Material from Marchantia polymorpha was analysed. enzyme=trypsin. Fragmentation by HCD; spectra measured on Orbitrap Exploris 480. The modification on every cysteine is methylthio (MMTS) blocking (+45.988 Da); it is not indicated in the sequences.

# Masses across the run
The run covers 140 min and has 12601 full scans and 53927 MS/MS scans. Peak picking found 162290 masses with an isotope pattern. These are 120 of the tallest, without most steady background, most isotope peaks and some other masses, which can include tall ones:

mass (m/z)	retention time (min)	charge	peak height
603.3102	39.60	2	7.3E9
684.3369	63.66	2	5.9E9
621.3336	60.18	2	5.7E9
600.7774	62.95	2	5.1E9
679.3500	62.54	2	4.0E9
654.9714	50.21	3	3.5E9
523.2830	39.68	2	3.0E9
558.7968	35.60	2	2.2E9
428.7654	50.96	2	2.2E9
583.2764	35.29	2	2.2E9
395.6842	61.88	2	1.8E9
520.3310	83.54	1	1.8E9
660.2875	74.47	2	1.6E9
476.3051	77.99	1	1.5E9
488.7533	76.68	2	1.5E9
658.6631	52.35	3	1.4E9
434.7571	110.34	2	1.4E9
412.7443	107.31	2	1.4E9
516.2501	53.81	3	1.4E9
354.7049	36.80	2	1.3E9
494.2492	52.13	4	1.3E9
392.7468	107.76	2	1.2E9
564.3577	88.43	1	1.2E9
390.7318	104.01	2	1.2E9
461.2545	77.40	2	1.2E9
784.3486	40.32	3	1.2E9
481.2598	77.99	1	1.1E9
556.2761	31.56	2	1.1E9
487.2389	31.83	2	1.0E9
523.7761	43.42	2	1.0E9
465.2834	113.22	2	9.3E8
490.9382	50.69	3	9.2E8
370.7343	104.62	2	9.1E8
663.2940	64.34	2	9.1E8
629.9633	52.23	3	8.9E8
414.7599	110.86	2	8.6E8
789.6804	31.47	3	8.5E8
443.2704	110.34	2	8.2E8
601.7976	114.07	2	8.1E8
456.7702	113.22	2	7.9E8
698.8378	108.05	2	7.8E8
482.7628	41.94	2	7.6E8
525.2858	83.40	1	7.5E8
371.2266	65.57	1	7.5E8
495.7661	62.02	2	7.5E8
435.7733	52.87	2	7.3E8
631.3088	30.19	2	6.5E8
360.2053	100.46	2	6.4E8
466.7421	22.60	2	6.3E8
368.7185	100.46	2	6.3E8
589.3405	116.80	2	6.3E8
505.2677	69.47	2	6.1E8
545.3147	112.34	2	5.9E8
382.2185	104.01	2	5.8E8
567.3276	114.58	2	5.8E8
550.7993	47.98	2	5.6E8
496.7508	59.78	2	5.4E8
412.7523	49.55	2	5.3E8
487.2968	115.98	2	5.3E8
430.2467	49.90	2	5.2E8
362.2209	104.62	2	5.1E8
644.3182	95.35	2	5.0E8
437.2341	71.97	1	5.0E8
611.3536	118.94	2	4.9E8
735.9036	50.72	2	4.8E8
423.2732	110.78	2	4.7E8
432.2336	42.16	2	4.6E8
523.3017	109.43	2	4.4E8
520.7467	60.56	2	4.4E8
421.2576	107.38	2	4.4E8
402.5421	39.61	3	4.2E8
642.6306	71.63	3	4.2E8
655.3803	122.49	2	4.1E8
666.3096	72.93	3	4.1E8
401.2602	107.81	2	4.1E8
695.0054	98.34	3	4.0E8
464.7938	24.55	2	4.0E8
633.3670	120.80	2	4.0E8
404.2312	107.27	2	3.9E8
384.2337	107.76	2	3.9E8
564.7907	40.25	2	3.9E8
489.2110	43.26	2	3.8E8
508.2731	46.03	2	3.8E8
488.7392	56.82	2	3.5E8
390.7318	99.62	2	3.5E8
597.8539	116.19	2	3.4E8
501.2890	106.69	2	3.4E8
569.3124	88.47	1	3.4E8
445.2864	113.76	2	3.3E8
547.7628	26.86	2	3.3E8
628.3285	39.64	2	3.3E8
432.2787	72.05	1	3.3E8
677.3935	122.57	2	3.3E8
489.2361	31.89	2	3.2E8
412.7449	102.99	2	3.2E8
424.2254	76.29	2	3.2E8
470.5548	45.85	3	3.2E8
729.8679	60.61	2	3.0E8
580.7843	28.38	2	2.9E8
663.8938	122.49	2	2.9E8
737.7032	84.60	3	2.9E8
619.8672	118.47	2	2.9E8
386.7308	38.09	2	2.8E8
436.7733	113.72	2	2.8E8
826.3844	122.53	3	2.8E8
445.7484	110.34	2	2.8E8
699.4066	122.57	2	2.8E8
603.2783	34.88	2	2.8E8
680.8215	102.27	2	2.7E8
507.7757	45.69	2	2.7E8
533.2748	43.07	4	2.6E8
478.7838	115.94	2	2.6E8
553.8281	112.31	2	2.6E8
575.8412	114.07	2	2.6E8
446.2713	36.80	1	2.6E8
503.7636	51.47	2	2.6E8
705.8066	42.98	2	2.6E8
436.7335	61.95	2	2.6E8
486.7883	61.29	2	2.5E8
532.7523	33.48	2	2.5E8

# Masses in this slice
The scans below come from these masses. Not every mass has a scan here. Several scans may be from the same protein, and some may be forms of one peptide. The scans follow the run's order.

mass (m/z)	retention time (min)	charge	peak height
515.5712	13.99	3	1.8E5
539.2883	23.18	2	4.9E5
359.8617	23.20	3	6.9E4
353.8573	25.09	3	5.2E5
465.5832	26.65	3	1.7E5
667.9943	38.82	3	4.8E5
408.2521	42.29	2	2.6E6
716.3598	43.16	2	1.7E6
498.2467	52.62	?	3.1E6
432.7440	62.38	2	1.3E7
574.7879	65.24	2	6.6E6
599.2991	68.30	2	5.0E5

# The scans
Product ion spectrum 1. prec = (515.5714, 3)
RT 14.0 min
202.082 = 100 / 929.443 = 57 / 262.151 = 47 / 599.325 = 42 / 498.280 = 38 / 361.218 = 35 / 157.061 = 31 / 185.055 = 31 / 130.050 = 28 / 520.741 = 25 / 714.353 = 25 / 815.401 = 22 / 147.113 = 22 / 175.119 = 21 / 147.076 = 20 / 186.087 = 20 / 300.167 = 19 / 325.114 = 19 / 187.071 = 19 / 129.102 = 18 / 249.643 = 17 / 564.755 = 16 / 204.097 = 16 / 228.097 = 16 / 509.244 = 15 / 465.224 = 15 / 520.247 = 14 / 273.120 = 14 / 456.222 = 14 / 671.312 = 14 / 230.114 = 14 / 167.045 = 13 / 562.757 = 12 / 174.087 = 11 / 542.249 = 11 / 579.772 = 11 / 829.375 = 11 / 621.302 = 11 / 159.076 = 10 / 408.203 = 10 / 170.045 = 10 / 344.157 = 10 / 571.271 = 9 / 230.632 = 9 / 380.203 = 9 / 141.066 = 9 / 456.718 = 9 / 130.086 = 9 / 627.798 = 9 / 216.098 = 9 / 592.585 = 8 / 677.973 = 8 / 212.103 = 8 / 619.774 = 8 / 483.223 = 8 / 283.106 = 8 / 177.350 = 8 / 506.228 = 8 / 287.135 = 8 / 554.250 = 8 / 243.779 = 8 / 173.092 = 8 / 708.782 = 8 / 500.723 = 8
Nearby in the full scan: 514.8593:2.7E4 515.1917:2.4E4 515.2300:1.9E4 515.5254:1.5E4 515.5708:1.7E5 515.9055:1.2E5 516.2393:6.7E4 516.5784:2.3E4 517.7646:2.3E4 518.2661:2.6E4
What it could be:
1. SNANTQNTDTHVSR | secure, 99%
Annotation: 174.087 = a2; 175.119 = y1; 185.055 = b2-NH3; 186.087 = internal NA; 202.082 = b2; 212.103 = internal TQ-H2O; 216.098 = internal NT; 230.114 = internal TQ; 249.643 = y4^2+; 262.151 = y2; 273.120 = b3; 287.135 = internal ANT; 300.167 = y5^2+; 344.157 = internal NTQ; 361.218 = y3; 408.203 = y7^2+; 456.222 = y8-H2O^2+; 465.224 = y8^2+; 498.280 = y4; 520.247 = y9-H2O^2+; 520.741 = y9-NH3^2+; 571.271 = y10-NH3^2+; 579.772 = y10^2+; 599.325 = y5; 627.798 = y11-H2O^2+; 714.353 = y6; 815.401 = y7; 929.443 = y8

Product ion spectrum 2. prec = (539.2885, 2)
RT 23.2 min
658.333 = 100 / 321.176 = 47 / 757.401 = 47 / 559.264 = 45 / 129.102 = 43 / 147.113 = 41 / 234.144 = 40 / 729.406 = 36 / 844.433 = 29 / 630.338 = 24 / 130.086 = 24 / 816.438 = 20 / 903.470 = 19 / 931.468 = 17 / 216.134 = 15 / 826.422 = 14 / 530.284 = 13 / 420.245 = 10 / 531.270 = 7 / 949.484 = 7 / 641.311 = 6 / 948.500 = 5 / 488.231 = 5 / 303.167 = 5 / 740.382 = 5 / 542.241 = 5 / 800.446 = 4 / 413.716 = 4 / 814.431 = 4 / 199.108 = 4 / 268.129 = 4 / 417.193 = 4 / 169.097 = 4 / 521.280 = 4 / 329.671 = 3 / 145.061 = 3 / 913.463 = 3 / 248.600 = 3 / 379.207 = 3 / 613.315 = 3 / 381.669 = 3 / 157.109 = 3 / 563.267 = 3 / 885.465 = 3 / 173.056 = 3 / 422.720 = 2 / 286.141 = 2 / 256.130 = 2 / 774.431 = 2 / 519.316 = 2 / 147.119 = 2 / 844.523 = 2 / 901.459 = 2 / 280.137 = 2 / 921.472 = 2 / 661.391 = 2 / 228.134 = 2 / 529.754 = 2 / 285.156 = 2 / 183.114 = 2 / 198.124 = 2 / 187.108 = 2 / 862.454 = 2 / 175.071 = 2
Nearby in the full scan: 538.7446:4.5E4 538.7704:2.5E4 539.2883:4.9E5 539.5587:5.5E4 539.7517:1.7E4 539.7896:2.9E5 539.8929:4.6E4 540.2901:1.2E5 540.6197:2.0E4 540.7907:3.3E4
What it could be:
1. RMEAAVVSSK | secure, 99%
Annotation: 129.102 = y1-H2O; 130.086 = y1-NH3; 147.113 = y1; 169.097 = internal VS-H2O; 175.071 = internal SS; 187.108 = internal VS; 216.134 = y2-H2O; 234.144 = y2; 280.137 = b5^2+; 303.167 = y3-H2O; 321.176 = y3; 329.671 = b6^2+; 379.207 = b7^2+; 413.716 = b8-H2O^2+; 417.193 = b3; 420.245 = y4; 422.720 = b8^2+; 488.231 = b4; 519.316 = y5; 530.284 = prec-H2O^2+; 531.270 = a5; 542.241 = b5-NH3; 559.264 = b5; 630.338 = a6; 641.311 = b6-NH3; 658.333 = b6; 661.391 = y7; 729.406 = a7; 740.382 = b7-NH3; 757.401 = b7; 816.438 = a8; 826.422 = b8-H2O; 844.433 = b8; 903.470 = y9-H2O; 913.463 = b9-H2O; 921.472 = y9; 931.468 = b9

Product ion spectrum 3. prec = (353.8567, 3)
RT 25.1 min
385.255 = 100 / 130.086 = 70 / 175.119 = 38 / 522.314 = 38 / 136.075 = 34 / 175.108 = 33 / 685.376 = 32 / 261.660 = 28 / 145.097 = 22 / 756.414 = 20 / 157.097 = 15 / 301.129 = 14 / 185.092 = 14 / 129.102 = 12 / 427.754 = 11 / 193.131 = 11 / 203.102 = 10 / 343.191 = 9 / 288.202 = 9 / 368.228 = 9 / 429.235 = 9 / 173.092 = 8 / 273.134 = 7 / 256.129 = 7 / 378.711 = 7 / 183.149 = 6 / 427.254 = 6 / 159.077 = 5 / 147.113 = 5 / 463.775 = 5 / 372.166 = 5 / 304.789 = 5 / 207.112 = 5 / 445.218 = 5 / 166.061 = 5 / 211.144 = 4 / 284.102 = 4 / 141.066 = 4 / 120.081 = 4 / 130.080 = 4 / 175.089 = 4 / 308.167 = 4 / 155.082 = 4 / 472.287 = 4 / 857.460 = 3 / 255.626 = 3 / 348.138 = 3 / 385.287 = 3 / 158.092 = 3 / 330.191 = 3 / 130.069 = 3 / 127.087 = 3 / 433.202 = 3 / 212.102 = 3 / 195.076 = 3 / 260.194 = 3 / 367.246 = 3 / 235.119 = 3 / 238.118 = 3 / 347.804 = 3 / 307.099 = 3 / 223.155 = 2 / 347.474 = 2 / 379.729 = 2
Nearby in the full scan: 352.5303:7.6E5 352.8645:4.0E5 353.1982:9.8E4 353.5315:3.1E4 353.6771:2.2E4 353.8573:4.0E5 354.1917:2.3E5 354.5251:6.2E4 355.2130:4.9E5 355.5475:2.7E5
What it could be:
1. TTTAYHPIR | secure, 99%
Annotation: 136.075 = Imm-Y; 145.097 = internal TA-CO; 155.082 = internal TA-H2O; 158.092 = y1-NH3; 173.092 = internal TA; 175.108 = a2; 175.119 = y1; 183.149 = internal PI-CO; 185.092 = b2-H2O; 193.131 = y3^2+; 203.102 = b2; 211.144 = internal PI; 235.119 = internal HP; 261.660 = y4^2+; 273.134 = internal YH-CO; 288.202 = y2; 301.129 = internal YH; 343.191 = y5^2+; 367.246 = y3-H2O; 368.228 = y3-NH3; 372.166 = internal AYH; 378.711 = y6^2+; 385.255 = y3; 429.235 = y7^2+; 522.314 = y4; 685.376 = y5; 756.414 = y6; 857.460 = y7

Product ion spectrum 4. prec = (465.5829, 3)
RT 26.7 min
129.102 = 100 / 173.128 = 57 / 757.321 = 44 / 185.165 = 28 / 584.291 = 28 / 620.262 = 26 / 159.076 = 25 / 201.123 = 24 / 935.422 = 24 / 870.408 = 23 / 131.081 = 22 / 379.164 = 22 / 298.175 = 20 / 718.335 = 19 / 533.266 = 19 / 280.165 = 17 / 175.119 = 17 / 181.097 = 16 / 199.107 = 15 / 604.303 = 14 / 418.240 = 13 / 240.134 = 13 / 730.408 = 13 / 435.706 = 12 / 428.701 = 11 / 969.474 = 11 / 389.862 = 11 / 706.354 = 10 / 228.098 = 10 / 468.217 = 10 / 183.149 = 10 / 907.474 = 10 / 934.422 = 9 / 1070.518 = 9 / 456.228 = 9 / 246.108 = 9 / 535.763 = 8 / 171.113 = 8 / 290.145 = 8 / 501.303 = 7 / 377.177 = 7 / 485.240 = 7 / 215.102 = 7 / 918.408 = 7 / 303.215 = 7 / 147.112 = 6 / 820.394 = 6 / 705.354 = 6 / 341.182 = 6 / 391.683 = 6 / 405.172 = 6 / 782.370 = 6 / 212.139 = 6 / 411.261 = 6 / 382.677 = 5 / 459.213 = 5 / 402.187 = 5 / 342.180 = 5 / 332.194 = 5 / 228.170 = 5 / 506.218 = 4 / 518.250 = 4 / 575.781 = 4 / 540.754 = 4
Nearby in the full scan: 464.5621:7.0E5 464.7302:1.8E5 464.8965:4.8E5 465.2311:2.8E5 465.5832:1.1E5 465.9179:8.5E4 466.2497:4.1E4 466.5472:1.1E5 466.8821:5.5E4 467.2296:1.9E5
What it could be:
1. KVPTVLHNESDR | secure, 99%
Annotation: 175.119 = y1; 228.170 = b2; 280.165 = internal VPT-H2O; 290.145 = y2; 298.175 = internal VPT; 377.177 = y3; 379.164 = y6^2+; 389.862 = y10^3+; 411.261 = internal PTVL; 435.706 = y7^2+; 485.240 = y8^2+; 506.218 = y4; 535.763 = y9^2+; 575.781 = y10-NH3^2+; 584.291 = y10^2+; 620.262 = y5; 757.321 = y6; 870.408 = y7; 969.474 = y8; 1070.518 = y9

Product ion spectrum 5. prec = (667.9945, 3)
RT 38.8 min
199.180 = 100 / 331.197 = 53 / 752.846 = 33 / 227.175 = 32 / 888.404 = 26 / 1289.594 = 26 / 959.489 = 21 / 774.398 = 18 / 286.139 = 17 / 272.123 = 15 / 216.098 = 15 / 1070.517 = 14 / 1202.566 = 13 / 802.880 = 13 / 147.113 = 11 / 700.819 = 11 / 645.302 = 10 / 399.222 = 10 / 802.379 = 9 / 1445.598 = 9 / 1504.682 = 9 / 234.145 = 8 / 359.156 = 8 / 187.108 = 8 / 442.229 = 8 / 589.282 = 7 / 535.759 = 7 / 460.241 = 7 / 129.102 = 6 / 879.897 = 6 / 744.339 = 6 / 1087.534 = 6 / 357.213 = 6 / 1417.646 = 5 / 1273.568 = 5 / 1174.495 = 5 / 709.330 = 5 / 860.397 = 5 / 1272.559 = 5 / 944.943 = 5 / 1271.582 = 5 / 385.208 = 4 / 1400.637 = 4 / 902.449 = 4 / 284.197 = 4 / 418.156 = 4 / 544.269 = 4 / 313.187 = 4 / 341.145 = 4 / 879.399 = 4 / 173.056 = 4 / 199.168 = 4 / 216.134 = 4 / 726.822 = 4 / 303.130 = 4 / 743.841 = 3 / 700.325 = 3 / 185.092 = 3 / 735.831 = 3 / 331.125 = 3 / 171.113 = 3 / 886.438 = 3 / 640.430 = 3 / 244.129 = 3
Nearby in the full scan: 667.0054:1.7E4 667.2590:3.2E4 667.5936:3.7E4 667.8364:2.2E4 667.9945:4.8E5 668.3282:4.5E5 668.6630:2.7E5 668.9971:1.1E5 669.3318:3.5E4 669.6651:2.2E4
What it could be:
1. LLGDVSQSDQGQGKEEPSK | secure, 99%
Annotation: 129.102 = y1-H2O; 147.113 = y1; 171.113 = internal LG; 173.056 = internal GD; 185.092 = internal PS; 187.108 = internal VS; 199.180 = a2; 216.098 = internal SQ; 216.134 = y2-H2O; 227.175 = b2; 234.145 = y2; 272.123 = internal GDV; 284.197 = b3; 286.139 = y5-H2O^2+; 303.130 = internal SQS; 313.187 = y3-H2O; 331.125 = internal QSD; 331.197 = y3; 359.156 = internal GDVS; 385.208 = internal LGDV; 399.222 = b4; 418.156 = internal SQSD; 442.229 = y4-H2O; 460.241 = y4; 535.759 = y10-NH3^2+; 544.269 = y10^2+; 589.282 = y5; 645.302 = y12^2+; 700.325 = y13-H2O^2+; 700.819 = y13-NH3^2+; 709.330 = y13^2+; 743.841 = y14-H2O^2+; 744.339 = y14-NH3^2+; 752.846 = y14^2+; 774.398 = y7; 802.379 = y15^2+; 802.880 = y15^2+ 13C; 879.399 = y17-H2O^2+; 879.897 = y17-NH3^2+; 888.404 = y17^2+; 902.449 = y8; 944.943 = y18^2+; 1070.517 = y10-NH3; 1087.534 = y10; 1202.566 = y11; 1271.582 = y12-H2O; 1272.559 = y12-NH3; 1273.568 = y12-NH3 13C; 1289.594 = y12; 1400.637 = y13-NH3; 1417.646 = y13; 1504.682 = y14

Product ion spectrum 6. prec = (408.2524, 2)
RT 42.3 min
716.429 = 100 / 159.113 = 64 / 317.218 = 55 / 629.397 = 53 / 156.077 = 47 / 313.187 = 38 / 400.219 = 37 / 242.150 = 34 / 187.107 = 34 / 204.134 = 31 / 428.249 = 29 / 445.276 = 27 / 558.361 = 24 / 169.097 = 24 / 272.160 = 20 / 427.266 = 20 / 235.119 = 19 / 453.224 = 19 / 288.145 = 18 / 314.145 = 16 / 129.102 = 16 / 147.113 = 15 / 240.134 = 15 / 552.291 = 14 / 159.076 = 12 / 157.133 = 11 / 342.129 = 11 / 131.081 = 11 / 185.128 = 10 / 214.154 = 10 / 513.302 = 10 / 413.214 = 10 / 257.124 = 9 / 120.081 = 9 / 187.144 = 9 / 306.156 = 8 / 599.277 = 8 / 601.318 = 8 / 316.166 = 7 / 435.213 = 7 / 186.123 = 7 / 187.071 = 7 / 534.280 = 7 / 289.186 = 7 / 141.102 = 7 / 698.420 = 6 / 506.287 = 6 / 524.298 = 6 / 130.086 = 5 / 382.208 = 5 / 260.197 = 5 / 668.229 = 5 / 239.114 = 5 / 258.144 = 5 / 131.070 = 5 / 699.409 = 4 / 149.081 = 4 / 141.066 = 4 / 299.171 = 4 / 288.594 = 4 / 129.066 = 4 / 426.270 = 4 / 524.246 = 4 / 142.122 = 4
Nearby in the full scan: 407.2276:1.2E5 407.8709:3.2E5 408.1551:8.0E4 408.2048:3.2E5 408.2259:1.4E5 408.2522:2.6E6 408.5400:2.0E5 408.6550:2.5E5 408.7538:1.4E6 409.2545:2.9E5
What it could be:
1. VSAIQIGK | secure, 99%
Annotation: 129.102 = y1-H2O; 130.086 = y1-NH3; 131.081 = internal SA-CO; 141.066 = internal SA-H2O; 147.113 = y1; 157.133 = internal AI-CO; 159.076 = internal SA; 159.113 = a2; 169.097 = b2-H2O; 185.128 = internal AI; 186.123 = y2-H2O; 187.107 = b2; 204.134 = y2; 214.154 = internal IQ-CO; 240.134 = b3-H2O; 242.150 = internal IQ; 258.144 = b3; 272.160 = internal SAI; 299.171 = internal QIG; 313.187 = internal AIQ; 317.218 = y3; 400.219 = internal SAIQ; 426.270 = internal AIQI; 427.266 = y4-H2O; 428.249 = y4-NH3; 445.276 = y4; 558.361 = y5; 629.397 = y6; 698.420 = y7-H2O; 699.409 = y7-NH3; 716.429 = y7

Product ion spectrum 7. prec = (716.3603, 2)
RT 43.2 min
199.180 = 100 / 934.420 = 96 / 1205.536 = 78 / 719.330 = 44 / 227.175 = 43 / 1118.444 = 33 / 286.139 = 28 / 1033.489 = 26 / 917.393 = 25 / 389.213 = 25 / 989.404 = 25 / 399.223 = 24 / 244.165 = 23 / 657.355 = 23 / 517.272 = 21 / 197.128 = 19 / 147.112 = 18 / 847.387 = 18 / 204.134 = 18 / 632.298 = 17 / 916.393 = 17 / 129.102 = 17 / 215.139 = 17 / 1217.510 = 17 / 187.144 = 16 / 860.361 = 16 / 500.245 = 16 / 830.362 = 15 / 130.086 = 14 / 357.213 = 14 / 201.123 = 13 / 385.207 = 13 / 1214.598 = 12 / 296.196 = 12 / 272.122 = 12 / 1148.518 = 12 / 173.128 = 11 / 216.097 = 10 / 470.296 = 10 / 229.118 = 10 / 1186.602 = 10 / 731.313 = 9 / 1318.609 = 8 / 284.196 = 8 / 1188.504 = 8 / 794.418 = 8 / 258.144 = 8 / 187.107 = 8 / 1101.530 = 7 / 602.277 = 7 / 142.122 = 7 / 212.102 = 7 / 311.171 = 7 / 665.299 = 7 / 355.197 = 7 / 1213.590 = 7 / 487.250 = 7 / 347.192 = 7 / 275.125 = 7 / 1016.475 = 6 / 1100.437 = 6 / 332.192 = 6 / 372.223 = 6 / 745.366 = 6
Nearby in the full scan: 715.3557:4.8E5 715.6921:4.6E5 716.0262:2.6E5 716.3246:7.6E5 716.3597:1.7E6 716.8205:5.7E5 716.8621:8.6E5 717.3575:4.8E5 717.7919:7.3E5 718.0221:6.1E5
Compared with scan 5, this peptide measures about 570.26 Da lighter. Recurring here: that scan's b2, b3, b4 and y1. Moved by the same mass: that scan's y8 to 332.192 (y3 here), y10 to 517.272 (y5 here), y11 to 632.298 (y6 here), y12 to 719.330 (y7 here), y13 to 847.387 (y8 here).
What it could be:
1. LLGDVSQSDQGQGK | probable, 90%
Annotation: 129.102 = y1-H2O; 130.086 = y1-NH3; 147.112 = y1; 187.107 = y2-NH3; 199.180 = a2; 204.134 = y2; 216.097 = internal SQ; 227.175 = b2; 272.122 = internal GDV; 284.196 = b3; 286.139 = internal LGD; 332.192 = y3; 385.207 = internal LGDV; 389.213 = y4; 399.223 = b4; 500.245 = y5-NH3; 517.272 = y5; 632.298 = y6; 719.330 = y7; 830.362 = y8-NH3; 847.387 = y8; 917.393 = y9-NH3; 934.420 = y9; 1033.489 = y10; 1148.518 = y11; 1188.504 = y12-NH3; 1205.536 = y12; 1318.609 = y13

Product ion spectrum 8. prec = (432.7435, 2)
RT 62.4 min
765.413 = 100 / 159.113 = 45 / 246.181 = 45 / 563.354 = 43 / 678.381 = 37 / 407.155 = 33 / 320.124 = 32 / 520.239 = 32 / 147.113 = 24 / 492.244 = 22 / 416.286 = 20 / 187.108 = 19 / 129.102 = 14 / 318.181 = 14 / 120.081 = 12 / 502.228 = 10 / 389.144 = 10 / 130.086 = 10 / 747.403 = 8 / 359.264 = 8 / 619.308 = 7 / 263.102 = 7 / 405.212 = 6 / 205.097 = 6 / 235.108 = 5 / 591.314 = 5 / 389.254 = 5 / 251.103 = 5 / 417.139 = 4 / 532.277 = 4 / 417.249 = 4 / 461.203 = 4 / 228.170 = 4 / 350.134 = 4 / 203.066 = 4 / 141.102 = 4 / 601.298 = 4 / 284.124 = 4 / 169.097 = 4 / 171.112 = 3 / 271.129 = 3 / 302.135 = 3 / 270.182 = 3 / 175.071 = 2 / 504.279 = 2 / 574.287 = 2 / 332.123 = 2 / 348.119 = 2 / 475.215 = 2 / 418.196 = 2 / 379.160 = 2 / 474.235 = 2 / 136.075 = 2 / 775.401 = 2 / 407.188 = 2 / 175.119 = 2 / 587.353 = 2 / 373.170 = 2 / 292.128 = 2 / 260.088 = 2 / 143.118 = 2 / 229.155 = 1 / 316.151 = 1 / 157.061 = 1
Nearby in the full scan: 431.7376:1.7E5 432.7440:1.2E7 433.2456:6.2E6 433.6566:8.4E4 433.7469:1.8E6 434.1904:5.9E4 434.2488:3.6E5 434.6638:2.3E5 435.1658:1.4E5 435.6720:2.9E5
What it could be:
1. VSDFGLVK | secure, 99%
Annotation: 120.081 = Imm-F; 129.102 = y1-H2O; 130.086 = y1-NH3; 143.118 = internal GL-CO; 147.113 = y1; 159.113 = a2; 169.097 = b2-H2O; 171.112 = internal GL; 175.071 = internal SD-CO; 187.108 = b2; 203.066 = internal SD; 205.097 = internal FG; 228.170 = y2-H2O; 229.155 = y2-NH3; 235.108 = internal DF-CO; 246.181 = y2; 263.102 = internal DF; 270.182 = internal GLV; 284.124 = b3-H2O; 302.135 = b3; 318.181 = internal FGL; 320.124 = internal DFG; 332.123 = internal SDF-H2O; 350.134 = internal SDF; 359.264 = y3; 407.155 = internal SDFG; 416.286 = y4; 417.249 = internal FGLV; 563.354 = y5; 591.314 = a6; 601.298 = b6-H2O; 619.308 = b6; 678.381 = y6; 747.403 = y7-H2O; 765.413 = y7

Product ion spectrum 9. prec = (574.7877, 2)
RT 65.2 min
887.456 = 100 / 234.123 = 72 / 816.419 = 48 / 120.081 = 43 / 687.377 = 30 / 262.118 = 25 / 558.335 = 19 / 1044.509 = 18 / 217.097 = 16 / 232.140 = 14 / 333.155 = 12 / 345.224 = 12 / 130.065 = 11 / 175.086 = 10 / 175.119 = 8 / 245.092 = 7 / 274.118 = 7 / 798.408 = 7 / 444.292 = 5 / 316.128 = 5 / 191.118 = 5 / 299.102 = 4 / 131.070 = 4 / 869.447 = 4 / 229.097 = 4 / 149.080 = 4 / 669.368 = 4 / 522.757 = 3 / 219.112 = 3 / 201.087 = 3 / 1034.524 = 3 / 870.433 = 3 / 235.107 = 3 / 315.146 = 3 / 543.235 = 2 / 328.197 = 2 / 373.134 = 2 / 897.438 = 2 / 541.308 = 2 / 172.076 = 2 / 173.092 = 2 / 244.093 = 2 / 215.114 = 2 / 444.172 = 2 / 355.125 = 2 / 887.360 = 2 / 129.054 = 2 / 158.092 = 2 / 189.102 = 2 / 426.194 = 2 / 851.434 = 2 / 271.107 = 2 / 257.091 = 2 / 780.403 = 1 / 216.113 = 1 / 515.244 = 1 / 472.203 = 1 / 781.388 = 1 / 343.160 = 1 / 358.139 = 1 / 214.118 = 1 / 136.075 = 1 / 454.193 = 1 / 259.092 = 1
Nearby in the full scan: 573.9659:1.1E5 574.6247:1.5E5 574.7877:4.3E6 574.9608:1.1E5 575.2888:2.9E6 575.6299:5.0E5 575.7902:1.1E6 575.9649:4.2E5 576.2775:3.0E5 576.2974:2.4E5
What it could be:
1. NFAEENVLGR | secure, 99%
Annotation: 120.081 = Imm-F; 158.092 = y1-NH3; 173.092 = internal AE-CO; 175.119 = y1; 191.118 = internal FA-CO; 201.087 = internal AE; 214.118 = internal NV; 215.114 = y2-NH3; 219.112 = internal FA; 232.140 = y2; 234.123 = a2; 244.093 = internal EN; 245.092 = b2-NH3; 259.092 = internal EE; 262.118 = b2; 315.146 = b3-H2O; 316.128 = b3-NH3; 328.197 = y3-NH3; 333.155 = b3; 343.160 = internal ENV; 345.224 = y3; 355.125 = internal EEN-H2O; 373.134 = internal EEN; 444.172 = internal AEEN; 444.292 = y4; 472.203 = internal EENV; 541.308 = y5-NH3; 558.335 = y5; 669.368 = y6-H2O; 687.377 = y6; 798.408 = y7-H2O; 816.419 = y7; 869.447 = y8-H2O; 870.433 = y8-NH3; 887.456 = y8; 1034.524 = y9

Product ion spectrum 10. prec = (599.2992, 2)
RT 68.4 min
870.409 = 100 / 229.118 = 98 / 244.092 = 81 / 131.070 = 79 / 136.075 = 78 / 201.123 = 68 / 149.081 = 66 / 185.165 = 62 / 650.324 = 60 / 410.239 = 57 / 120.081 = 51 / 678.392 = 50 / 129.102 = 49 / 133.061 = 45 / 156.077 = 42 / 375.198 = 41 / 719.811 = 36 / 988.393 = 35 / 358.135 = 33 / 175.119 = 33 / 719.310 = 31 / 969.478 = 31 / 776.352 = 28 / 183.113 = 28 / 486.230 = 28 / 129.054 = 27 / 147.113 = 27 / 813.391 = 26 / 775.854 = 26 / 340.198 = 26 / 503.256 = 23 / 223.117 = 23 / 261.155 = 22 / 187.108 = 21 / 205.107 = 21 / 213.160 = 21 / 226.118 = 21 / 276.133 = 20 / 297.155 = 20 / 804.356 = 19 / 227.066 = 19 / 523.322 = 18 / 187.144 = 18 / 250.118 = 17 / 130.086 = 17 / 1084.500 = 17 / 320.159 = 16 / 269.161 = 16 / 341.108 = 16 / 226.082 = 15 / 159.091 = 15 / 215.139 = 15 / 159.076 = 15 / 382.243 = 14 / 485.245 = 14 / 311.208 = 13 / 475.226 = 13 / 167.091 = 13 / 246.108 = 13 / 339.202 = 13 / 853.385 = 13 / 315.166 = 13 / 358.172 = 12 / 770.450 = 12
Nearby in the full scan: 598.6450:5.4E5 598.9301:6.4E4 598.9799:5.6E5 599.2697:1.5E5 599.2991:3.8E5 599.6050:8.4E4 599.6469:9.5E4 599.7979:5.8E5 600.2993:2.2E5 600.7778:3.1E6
What it could be:
1. LDVGYFQNNK | secure, 99%
Annotation: 120.081 = Imm-F; 129.102 = y1-H2O; 130.086 = y1-NH3; 136.075 = Imm-Y; 147.113 = y1; 201.123 = a2; 229.118 = b2; 261.155 = y2; 320.159 = internal VGY; 358.172 = y3-NH3; 375.198 = y3; 485.245 = y8^2+; 486.230 = y4-NH3; 503.256 = y4; 650.324 = y5; 813.391 = y6; 853.385 = y7-NH3; 870.409 = y7; 969.478 = y8; 1084.500 = y9

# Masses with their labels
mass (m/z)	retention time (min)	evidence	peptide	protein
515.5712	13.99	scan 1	SNANTQNTDTHVSR	non-specific serine/threonine protein kinase (A0AAF6AYR9)
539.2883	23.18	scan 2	RMEAAVVSSK	non-specific serine/threonine protein kinase (A0AAF6AYR9)
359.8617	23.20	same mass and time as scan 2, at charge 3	RMEAAVVSSK	non-specific serine/threonine protein kinase (A0AAF6AYR9)
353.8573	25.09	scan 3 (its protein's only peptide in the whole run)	TTTAYHPIR	THH1/TOM1/TOM3 domain-containing protein (A0A176WTR8) (rests on one peptide)
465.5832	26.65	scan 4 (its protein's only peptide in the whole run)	KVPTVLHNESDR	phosphoglycerate mutase (2,3-diphosphoglycerate-dependent) (A0A176VMV5) (rests on one peptide)
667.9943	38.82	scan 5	LLGDVSQSDQGQGKEEPSK	non-specific serine/threonine protein kinase (A0AAF6AYR9)
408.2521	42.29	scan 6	VSAIQIGK	non-specific serine/threonine protein kinase (A0AAF6AYR9)
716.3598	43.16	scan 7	LLGDVSQSDQGQGK	non-specific serine/threonine protein kinase (A0AAF6AYR9)
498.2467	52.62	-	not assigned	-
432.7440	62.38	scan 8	VSDFGLVK	non-specific serine/threonine protein kinase (A0AAF6AYR9)
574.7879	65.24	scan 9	NFAEENVLGR	non-specific serine/threonine protein kinase (A0AAF6AYR9)
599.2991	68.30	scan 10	LDVGYFQNNK	non-specific serine/threonine protein kinase (A0AAF6AYR9)

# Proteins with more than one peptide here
- Scans 1, 2, 5, 6, 7, 8, 9 and 10: 8 peptides of non-specific serine/threonine protein kinase (Mp_3g08670, A0AAF6AYR9). These scans cover residues 78-85, 125-134, 588-601, 630-639, 660-669, 776-783 and 957-975 of its 988 residues.